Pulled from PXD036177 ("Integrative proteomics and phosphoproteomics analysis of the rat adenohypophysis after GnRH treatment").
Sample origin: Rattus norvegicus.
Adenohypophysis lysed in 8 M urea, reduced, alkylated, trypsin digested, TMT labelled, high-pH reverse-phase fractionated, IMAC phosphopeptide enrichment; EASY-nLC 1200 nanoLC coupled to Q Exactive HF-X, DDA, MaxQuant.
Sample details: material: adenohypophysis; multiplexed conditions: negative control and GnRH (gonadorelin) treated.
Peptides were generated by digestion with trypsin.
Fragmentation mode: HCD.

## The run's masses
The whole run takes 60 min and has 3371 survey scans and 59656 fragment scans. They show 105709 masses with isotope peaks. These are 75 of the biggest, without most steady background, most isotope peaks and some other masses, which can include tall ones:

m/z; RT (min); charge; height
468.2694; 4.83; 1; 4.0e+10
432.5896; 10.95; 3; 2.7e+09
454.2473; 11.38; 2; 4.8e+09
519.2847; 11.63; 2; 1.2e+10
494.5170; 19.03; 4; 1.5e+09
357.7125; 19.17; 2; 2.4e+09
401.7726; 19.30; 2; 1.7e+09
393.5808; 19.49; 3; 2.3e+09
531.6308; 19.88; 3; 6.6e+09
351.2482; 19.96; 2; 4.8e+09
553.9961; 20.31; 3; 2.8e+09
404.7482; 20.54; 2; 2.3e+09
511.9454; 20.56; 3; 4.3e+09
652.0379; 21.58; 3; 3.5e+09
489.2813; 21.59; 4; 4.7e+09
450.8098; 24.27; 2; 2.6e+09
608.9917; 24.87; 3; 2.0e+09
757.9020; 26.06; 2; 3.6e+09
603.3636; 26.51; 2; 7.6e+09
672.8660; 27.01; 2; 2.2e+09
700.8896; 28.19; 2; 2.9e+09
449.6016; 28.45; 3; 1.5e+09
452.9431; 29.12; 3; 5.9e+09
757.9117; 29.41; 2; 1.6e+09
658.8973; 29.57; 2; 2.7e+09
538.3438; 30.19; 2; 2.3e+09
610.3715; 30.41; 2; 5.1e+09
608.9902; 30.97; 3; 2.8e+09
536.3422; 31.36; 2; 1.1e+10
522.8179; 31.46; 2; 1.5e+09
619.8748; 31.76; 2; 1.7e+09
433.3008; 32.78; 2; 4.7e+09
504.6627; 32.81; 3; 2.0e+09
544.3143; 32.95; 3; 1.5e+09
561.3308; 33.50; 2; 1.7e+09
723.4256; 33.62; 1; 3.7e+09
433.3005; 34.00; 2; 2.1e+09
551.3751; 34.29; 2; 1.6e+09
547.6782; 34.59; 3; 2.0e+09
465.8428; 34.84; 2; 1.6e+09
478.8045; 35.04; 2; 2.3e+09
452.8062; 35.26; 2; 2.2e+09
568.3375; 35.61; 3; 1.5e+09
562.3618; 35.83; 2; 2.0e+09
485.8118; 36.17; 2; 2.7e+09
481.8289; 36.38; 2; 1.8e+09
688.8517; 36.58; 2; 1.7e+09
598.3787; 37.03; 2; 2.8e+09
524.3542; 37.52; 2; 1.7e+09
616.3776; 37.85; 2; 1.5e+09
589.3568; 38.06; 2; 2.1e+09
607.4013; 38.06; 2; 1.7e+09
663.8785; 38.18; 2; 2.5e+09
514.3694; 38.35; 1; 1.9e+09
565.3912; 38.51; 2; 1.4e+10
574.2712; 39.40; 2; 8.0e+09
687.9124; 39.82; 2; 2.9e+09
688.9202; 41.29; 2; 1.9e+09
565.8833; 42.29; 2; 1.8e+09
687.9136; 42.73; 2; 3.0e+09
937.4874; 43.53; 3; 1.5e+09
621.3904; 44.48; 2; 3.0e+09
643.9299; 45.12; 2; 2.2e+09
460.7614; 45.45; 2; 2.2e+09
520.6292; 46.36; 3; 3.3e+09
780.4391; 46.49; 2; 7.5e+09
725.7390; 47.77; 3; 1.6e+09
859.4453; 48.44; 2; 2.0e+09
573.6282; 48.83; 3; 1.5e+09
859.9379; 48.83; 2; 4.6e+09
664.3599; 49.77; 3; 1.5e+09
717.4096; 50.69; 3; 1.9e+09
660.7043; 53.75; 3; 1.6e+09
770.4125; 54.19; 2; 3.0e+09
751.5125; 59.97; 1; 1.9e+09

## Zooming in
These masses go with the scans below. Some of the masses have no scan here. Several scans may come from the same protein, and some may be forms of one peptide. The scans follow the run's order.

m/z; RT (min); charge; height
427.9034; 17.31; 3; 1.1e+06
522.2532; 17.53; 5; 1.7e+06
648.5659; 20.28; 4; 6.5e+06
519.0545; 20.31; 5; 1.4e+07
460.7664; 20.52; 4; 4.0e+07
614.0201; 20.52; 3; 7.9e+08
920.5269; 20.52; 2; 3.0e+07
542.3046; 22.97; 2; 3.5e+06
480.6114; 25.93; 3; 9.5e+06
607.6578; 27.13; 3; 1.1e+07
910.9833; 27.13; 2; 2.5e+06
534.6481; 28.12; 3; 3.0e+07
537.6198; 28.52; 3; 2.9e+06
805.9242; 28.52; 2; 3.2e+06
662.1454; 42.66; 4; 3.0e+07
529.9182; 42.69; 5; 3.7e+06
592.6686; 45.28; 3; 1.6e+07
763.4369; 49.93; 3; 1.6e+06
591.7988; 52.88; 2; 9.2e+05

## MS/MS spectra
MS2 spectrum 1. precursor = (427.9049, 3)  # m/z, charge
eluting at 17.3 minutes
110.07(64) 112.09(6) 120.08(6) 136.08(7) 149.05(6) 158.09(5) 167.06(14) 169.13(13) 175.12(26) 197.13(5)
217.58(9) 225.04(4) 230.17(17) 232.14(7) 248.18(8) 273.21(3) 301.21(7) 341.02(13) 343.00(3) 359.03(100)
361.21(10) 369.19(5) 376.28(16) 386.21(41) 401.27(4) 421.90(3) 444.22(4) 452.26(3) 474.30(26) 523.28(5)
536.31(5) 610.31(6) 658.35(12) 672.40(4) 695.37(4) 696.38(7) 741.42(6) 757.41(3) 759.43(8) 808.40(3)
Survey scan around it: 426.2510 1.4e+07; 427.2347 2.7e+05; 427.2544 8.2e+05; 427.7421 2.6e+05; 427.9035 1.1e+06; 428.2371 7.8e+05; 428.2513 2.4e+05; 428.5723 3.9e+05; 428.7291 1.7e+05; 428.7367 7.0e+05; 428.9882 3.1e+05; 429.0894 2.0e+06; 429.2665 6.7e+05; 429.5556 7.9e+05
Assignments: 175.12: y1, 386.21: y3, 523.28: y4, 610.31: y5, 361.21: b1, 474.30: b2, 672.40: b4, 759.43: b5, 158.09: y1-NH3, 369.19: y3-NH3, 741.42: b5-H2O, 421.90: precursor-H2O^3+, 110.07: imm H, 112.09: imm R-NH3, 230.17: tag ion
First choice: [+229.1629]-MLPTSHPNR
Assignment confidence: near certain
Other contenders: none close
Protein: Acetyl-CoA carboxylase 1 (Acaca, P11497)

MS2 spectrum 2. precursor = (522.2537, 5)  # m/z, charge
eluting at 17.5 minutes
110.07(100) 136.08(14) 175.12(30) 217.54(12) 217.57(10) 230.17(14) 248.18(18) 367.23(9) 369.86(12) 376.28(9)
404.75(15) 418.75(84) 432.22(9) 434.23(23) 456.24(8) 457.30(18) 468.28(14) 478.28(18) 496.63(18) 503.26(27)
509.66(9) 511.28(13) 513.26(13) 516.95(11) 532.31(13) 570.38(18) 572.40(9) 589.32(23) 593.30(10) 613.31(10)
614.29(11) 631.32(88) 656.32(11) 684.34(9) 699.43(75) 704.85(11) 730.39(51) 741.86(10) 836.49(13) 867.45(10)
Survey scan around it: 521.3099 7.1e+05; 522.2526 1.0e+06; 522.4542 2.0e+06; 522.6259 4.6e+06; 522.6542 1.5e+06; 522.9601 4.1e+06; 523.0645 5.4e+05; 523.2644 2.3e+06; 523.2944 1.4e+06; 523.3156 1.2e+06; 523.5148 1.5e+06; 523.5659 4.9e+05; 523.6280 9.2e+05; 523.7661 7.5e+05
Assignments: 175.12: y1, 589.32: b3, 456.24: b6^2+, 110.07: imm H, 136.08: imm Y, 230.17: tag ion
First choice: [+229.1629]-LMDHGQSHPDDK[+229.1629]DM[+15.9949]YSTR
Assignment confidence: toss-up
Other contenders: none close
Protein: MICOS complex subunit (Apool, A6IV95), if the peptide is right

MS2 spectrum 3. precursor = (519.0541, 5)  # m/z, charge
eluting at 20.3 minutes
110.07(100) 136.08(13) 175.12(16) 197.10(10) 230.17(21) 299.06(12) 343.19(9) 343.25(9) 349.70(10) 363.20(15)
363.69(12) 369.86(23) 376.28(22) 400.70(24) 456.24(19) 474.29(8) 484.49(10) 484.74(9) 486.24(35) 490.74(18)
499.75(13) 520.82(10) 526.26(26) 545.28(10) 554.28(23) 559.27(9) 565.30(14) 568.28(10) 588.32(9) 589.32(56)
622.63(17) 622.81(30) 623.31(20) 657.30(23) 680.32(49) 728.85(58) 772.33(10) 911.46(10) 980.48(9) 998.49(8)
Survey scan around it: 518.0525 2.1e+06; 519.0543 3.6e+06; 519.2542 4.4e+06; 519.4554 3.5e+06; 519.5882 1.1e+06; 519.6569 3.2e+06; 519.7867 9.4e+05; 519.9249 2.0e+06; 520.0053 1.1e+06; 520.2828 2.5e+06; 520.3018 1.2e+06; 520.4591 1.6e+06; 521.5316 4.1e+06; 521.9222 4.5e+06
Assignments: 175.12: y1, 363.20: y3, 526.26: y4, 657.30: y5, 772.33: y6, 565.30: y7^2+, 622.81: y8^2+, 680.32: y9^2+, 728.85: y10^2+, 486.24: y10^3+, 622.63: y14^3+, 343.25: b1, 474.29: b2, 589.32: b3, 363.69: b4^2+, 911.46: b6, 456.24: b6^2+, 998.49: b7, 499.75: b7^2+, 568.28: b8^2+, 980.48: b7-H2O, 490.74: b7-H2O^2+, 559.27: b8-H2O^2+, 588.32: DDK[+229.1629] internal, 110.07: imm H, 136.08: imm Y, 230.17: tag ion
First choice: [+229.1629]-LMDHGQSHPDDK[+229.1629]DMYSTR
Assignment confidence: near certain
Other contenders: none close
Protein: MICOS complex subunit (Apool, A6IV95)

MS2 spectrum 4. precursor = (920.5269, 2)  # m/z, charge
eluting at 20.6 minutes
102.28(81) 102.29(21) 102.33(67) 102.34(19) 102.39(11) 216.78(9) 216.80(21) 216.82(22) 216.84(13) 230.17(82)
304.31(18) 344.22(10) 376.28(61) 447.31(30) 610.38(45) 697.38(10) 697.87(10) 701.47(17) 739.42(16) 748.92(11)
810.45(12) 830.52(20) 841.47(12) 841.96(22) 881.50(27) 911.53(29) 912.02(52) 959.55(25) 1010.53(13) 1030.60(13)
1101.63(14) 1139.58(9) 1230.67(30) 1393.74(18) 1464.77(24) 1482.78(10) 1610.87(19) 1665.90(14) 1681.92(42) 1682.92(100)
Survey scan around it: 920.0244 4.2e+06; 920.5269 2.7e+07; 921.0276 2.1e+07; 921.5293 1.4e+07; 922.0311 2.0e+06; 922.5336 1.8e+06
Assignments: 376.28: y1, 447.31: y2, 610.38: y3, 739.42: y4, 810.45: y5, 881.50: y6, 1010.53: y7, 1139.58: y8, 748.92: y9^2+, 344.22: b1, 701.47: b2, 830.52: b3, 959.55: b4, 1030.60: b5, 1101.63: b6, 1230.67: b7, 1393.74: b8, 697.38: b8^2+, 1464.77: b9, 911.53: precursor-H2O^2+, 912.02: precursor-NH3^2+, 230.17: tag ion
First choice: [+229.1629]-NK[+229.1629]EEAAEYAK[+229.1629]
Assignment confidence: near certain
Other contenders: none close
Protein: Small ribosomal subunit protein eS6 (Rps6, P62755)

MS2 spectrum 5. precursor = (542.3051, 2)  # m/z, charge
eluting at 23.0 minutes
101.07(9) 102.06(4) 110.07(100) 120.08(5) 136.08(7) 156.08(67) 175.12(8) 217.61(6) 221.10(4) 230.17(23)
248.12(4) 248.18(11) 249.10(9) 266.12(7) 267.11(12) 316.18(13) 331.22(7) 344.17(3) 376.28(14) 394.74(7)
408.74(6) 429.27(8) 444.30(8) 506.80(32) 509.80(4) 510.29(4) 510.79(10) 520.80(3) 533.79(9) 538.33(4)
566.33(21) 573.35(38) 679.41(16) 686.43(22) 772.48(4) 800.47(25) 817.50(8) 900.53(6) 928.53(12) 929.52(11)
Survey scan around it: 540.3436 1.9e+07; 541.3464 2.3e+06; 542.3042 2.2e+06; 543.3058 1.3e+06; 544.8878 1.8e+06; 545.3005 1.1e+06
Assignments: 156.08: y1, 331.22: b1, 444.30: b2, 573.35: b3, 686.43: b4, 800.47: b5, 928.53: b6, 266.12: y2-H2O, 267.11: y2-NH3, 772.48: a5, 900.53: a6, 533.79: precursor-NH3^2+, 101.07: imm Q, 102.06: imm E, 110.07: imm H, 230.17: tag ion
First choice: [+229.1629]-TLELNQH
Assignment confidence: near certain
Other contenders: none close
Protein: Acetyl-CoA carboxylase 1 (Acaca, P11497)

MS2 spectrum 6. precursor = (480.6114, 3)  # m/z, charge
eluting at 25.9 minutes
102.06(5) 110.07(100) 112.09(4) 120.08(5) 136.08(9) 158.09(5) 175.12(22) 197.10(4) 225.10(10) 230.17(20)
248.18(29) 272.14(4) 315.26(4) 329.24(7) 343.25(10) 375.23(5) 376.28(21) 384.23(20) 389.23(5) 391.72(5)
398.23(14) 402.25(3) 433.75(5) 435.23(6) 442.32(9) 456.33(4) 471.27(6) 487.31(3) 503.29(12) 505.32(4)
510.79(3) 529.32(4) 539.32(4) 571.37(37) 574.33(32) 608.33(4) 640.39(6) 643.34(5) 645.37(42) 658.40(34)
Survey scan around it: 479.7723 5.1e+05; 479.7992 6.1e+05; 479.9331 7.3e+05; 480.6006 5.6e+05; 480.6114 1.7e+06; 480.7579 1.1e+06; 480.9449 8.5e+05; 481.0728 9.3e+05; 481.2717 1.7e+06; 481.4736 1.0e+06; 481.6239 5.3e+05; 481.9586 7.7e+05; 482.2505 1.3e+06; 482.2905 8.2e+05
Assignments: 175.12: y1, 402.25: y3, 503.29: y4, 574.33: y5, 645.37: y6, 391.72: y7^2+, 435.23: y8^2+, 343.25: b1, 456.33: b2, 571.37: b3, 658.40: b4, 398.23: b5^2+, 433.75: b6^2+, 158.09: y1-NH3, 272.14: y2-NH3, 384.23: y3-H2O, 640.39: b4-H2O, 389.23: b5-H2O^2+, 510.79: b8-H2O^2+, 315.26: a1, 197.10: SH-CO internal, 225.10: SH internal, 110.07: imm H, 112.09: imm R-NH3, 230.17: tag ion
First choice: [+229.1629]-ILDSHAATLNR
Assignment confidence: near certain
Other contenders: none close
Protein: Acetyl-CoA carboxylase 1 (Acaca, P11497)

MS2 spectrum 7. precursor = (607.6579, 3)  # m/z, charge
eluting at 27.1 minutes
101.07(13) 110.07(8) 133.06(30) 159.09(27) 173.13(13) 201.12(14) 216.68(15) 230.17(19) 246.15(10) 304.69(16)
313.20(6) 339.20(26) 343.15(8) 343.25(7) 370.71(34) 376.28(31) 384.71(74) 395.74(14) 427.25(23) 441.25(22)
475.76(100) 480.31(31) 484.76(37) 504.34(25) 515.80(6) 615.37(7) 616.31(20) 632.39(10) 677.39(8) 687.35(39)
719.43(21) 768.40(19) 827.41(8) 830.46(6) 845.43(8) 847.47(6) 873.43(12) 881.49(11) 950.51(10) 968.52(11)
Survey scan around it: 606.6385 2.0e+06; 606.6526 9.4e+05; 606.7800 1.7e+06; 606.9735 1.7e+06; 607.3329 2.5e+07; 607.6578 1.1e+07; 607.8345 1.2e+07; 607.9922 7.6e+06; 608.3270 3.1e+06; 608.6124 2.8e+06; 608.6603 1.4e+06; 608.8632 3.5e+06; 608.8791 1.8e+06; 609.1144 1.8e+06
Assignments: 376.28: y1, 504.34: y2, 632.39: y3, 719.43: y4, 616.31: b4, 687.35: b5, 873.43: b6, 615.37: y3-NH3, 830.46: y5-NH3, 101.07: imm Q, 159.09: imm W, 230.17: tag ion
First choice: [+229.1629]-AAEDAWTQSQQK[+229.1629]
Assignment confidence: near certain
Other contenders: none close
Protein: DnaJ homolog subfamily C member 1 (Dnajc1, F1LVX1)

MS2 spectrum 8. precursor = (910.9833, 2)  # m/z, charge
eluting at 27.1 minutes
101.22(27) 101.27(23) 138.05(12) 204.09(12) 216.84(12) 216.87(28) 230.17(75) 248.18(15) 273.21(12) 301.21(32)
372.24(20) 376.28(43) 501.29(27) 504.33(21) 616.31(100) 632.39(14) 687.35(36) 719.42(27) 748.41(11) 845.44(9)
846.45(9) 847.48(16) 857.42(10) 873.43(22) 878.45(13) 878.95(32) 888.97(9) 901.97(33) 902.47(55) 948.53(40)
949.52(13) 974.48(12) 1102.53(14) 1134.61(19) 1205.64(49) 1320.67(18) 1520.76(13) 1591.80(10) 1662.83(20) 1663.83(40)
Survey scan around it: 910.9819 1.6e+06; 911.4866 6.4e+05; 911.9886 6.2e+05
The same neutral mass as scan 7, at another charge and at about the same time. Recurring here: that scan's b4, b5, b6, y1, y2, y3 and y4.
Assignments: 376.28: y1, 504.33: y2, 632.39: y3, 719.42: y4, 847.48: y5, 948.53: y6, 1134.61: y7, 1205.64: y8, 1320.67: y9, 1520.76: y11, 301.21: b1, 372.24: b2, 501.29: b3, 616.31: b4, 687.35: b5, 873.43: b6, 974.48: b7, 1102.53: b8, 273.21: a1, 845.44: a6, 901.97: precursor-H2O^2+, 902.47: precursor-NH3^2+, 230.17: tag ion
First choice: [+229.1629]-AAEDAWTQSQQK[+229.1629]
Assignment confidence: near certain
Other contenders: none close
Protein: DnaJ homolog subfamily C member 1 (Dnajc1, F1LVX1)

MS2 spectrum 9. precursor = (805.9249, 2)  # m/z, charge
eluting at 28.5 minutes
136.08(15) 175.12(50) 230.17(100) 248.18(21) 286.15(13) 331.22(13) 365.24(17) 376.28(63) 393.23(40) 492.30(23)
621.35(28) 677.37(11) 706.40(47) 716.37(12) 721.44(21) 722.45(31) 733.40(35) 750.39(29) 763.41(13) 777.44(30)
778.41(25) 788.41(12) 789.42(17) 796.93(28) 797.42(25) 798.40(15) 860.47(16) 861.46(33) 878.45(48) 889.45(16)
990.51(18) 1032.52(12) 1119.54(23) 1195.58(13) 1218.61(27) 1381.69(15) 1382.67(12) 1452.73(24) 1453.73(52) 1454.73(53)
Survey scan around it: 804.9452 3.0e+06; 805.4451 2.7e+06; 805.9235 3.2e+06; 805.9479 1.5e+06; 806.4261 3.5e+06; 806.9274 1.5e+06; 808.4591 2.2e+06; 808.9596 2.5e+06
Assignments: 175.12: y1, 733.40: y6, 861.46: y7, 990.51: y8, 1119.54: y9, 1218.61: y10, 393.23: b1, 492.30: b2, 621.35: b3, 750.39: b4, 878.45: b5, 1032.52: b7, 1195.58: b8, 286.15: y2-NH3, 716.37: y6-NH3, 365.24: a1, 797.42: precursor-NH3^2+, 136.08: imm Y, 230.17: tag ion
First choice: [+229.1629]-YVEEQPGYLQR
Assignment confidence: near certain
Other contenders: none close
Protein: MICOS complex subunit (Apool, A6IV95)

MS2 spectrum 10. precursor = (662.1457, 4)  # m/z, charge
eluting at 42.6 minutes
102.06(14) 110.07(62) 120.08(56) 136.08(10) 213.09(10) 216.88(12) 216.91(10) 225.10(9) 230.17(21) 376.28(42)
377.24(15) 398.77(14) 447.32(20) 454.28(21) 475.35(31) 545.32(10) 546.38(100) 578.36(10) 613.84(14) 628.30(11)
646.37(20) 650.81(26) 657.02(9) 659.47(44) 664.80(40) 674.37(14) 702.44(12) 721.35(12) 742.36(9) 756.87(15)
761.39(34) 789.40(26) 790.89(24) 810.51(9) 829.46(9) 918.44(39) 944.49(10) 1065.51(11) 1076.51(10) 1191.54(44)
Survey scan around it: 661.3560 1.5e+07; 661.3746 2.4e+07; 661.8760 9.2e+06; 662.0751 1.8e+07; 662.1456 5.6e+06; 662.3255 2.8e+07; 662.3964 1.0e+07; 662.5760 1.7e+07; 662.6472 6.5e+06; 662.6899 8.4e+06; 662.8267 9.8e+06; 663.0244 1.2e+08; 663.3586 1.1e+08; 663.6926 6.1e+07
Assignments: 376.28: y1, 810.51: y5, 454.28: y6^2+, 702.44: b10^2+, 102.06: imm E, 110.07: imm H, 136.08: imm Y, 230.17: tag ion
First choice: [+229.1629]-QLVRPEQLPIYTAPPLHSK[+229.1629]
Assignment confidence: toss-up
Other contenders: none close
Protein: MICOS complex subunit (Apool, A6IV95), if the peptide is right

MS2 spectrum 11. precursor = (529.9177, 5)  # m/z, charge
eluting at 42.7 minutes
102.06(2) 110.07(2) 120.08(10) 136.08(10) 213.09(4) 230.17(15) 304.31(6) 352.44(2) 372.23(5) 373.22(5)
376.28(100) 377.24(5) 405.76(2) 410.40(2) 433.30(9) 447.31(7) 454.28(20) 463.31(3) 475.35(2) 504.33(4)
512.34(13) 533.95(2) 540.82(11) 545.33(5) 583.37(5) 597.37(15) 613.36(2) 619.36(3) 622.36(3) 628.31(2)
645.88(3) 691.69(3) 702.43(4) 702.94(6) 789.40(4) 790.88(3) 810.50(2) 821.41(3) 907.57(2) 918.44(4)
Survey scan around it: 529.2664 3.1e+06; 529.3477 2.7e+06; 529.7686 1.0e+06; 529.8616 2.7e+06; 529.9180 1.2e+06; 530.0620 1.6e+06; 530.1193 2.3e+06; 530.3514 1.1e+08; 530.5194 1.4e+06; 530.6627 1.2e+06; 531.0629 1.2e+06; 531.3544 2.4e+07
Assignments: 376.28: y1, 463.31: y2, 810.50: y5, 405.76: y5^2+, 907.57: y6, 454.28: y6^2+, 540.82: b7^2+, 597.37: b8^2+, 645.88: b9^2+, 702.43: b10^2+, 102.06: imm E, 110.07: imm H, 136.08: imm Y, 230.17: tag ion, 702.94: b10^2+ iso1
First choice: [+229.1629]-QLVRPEQLPIYTAPPLHSK[+229.1629]
Assignment confidence: very likely
Other contenders: none close
Protein: MICOS complex subunit (Apool, A6IV95)

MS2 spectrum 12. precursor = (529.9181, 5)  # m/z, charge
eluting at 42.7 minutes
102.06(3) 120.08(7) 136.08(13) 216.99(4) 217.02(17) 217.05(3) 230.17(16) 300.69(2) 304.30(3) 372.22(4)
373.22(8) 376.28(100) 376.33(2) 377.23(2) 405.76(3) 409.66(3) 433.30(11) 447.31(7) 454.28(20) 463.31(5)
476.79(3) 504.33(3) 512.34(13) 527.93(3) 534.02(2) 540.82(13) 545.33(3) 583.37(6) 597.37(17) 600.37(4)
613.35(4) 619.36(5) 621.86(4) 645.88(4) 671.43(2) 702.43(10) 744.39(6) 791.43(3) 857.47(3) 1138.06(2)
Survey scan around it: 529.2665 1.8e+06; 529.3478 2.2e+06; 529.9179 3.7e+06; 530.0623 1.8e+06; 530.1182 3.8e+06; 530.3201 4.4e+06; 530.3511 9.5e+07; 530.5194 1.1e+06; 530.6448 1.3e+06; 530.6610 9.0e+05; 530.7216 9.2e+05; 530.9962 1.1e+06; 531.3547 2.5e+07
The same precursor as scan 11 and at about the same time. The peaks in common include that scan's b7^2+, b8^2+, b10^2+, y1, y2, y5^2+ and y6^2+.
Assignments: 376.28: y1, 463.31: y2, 600.37: y3, 300.69: y3^2+, 405.76: y5^2+, 454.28: y6^2+, 621.86: y9^2+, 476.79: b6^2+, 540.82: b7^2+, 597.37: b8^2+, 702.43: b10^2+, 102.06: imm E, 136.08: imm Y, 230.17: tag ion
First choice: [+229.1629]-QLVRPEQLPIYTAPPLHSK[+229.1629]
Assignment confidence: near certain
Other contenders: none close
Protein: MICOS complex subunit (Apool, A6IV95)

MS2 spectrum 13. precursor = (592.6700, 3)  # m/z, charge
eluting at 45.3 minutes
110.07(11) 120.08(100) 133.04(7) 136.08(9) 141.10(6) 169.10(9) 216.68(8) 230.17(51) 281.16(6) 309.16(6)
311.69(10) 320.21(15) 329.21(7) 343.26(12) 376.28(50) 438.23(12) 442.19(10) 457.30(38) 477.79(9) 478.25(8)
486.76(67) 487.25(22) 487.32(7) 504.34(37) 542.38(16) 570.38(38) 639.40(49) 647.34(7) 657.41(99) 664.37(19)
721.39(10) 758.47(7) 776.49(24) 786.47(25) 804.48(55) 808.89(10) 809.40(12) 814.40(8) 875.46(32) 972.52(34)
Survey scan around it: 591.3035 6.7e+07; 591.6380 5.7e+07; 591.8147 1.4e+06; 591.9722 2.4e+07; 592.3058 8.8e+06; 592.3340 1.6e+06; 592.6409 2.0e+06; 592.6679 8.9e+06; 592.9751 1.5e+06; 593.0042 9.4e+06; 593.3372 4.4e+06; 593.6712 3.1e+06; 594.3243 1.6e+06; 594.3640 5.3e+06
Assignments: 376.28: y1, 504.34: y2, 664.37: y3, 721.39: y4, 875.46: y6, 438.23: y6^2+, 972.52: y7, 486.76: y7^2+, 343.26: b1, 457.30: b2, 570.38: b3, 657.41: b4, 804.48: b5, 647.34: y3-NH3, 478.25: y7-NH3^2+, 639.40: b4-H2O, 786.47: b5-H2O, 542.38: a3, 776.49: a5, 141.10: PA-CO internal, 169.10: PA internal, 309.16: PAT[-18.0106]G internal, 120.08: imm F, 133.04: imm C(cam), 230.17: tag ion
First choice: [+229.1629]-LNISFPAT[-18.0106]GC[+57.0215]QK[+229.1629]
Assignment confidence: very likely
Other contenders: none close
Protein: Small ribosomal subunit protein eS6 (Rps6, P62755)

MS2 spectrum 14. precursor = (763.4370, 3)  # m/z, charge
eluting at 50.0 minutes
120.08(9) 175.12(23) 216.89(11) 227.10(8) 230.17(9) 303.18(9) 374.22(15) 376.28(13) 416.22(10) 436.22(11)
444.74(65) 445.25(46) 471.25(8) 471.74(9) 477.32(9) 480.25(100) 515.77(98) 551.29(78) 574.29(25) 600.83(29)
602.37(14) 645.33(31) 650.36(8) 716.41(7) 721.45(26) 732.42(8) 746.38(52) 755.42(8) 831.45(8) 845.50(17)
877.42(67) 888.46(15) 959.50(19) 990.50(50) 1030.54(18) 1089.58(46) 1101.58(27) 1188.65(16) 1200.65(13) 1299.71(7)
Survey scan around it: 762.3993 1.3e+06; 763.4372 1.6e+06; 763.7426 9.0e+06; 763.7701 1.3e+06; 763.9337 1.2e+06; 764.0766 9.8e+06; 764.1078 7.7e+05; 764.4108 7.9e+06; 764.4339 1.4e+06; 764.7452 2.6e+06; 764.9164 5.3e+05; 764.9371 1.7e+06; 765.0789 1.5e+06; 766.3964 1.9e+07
Assignments: 376.28: y1, 477.32: y2, 721.45: y4, 732.42: b4, 845.50: b5, 120.08: imm F, 230.17: tag ion
First choice: [+229.1629]-LYPELPSQPELAPFTK[+229.1629]
Assignment confidence: likely
Other contenders: none close
Protein: Ectopic P-granules 5 autophagy tethering factor (Epg5, A0A0G2JZ84), if the peptide is right

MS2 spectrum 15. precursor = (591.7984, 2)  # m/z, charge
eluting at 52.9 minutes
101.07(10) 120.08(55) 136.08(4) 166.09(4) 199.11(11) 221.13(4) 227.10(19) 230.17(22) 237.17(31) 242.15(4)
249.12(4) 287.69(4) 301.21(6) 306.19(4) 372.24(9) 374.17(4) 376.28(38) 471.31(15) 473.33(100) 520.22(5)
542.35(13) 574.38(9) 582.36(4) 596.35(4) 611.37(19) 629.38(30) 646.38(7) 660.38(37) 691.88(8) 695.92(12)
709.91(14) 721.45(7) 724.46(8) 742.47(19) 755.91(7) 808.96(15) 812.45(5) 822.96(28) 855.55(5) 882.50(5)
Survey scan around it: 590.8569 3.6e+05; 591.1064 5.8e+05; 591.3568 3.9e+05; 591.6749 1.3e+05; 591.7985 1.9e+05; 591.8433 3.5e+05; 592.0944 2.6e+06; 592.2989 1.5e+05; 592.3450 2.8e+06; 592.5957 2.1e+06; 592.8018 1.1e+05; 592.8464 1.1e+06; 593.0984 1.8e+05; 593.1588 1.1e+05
Assignments: no assignments
First choice: unassigned

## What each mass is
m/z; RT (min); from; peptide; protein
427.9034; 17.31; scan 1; [+229.1629]-MLPTSHPNR; Acaca
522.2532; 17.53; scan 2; [+229.1629]-LMDHGQSHPDDK[+229.1629]DM[+15.9949]YSTR (uncertain); Apool, if the peptide is right
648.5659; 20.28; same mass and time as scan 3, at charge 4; [+229.1629]-LMDHGQSHPDDK[+229.1629]DMYSTR; Apool
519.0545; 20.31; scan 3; [+229.1629]-LMDHGQSHPDDK[+229.1629]DMYSTR; Apool
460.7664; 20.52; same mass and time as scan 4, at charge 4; [+229.1629]-NK[+229.1629]EEAAEYAK[+229.1629]; Rps6
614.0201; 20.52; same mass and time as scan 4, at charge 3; [+229.1629]-NK[+229.1629]EEAAEYAK[+229.1629]; Rps6
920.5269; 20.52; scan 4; [+229.1629]-NK[+229.1629]EEAAEYAK[+229.1629]; Rps6
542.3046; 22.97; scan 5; [+229.1629]-TLELNQH; Acaca
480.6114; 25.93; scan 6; [+229.1629]-ILDSHAATLNR; Acaca
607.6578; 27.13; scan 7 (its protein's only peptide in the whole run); [+229.1629]-AAEDAWTQSQQK[+229.1629]; Dnajc1 (rests on one peptide)
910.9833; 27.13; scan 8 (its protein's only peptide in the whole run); [+229.1629]-AAEDAWTQSQQK[+229.1629]; Dnajc1 (rests on one peptide)
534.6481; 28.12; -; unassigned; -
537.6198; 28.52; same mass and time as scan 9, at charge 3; [+229.1629]-YVEEQPGYLQR; Apool
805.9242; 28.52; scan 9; [+229.1629]-YVEEQPGYLQR; Apool
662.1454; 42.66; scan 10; [+229.1629]-QLVRPEQLPIYTAPPLHSK[+229.1629] (uncertain); Apool, if the peptide is right
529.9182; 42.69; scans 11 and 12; [+229.1629]-QLVRPEQLPIYTAPPLHSK[+229.1629]; Apool
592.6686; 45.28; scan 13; [+229.1629]-LNISFPAT[-18.0106]GC[+57.0215]QK[+229.1629]; Rps6
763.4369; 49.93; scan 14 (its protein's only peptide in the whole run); [+229.1629]-LYPELPSQPELAPFTK[+229.1629] (uncertain); Epg5, if the peptide is right (rests on one peptide)
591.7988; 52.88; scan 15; unassigned; -

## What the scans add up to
- Scans 1, 5 and 6: 3 peptides of Acetyl-CoA carboxylase 1 (Acaca, P11497). These scans cover residues 10-16, 943-953 and 1182-1190 of its 2345 residues.
- Scans 3, 9, 11 and 12: 3 peptides of MICOS complex subunit (Apool, A6IV95). These scans cover residues 34-63 and 247-264 of its 265 residues. Scans 2 and 10 may belong here too.
- Scans 4 and 13: 2 peptides of Small ribosomal subunit protein eS6 (Rps6, P62755). These scans cover residues 3-14 and 202-211 of its 249 residues.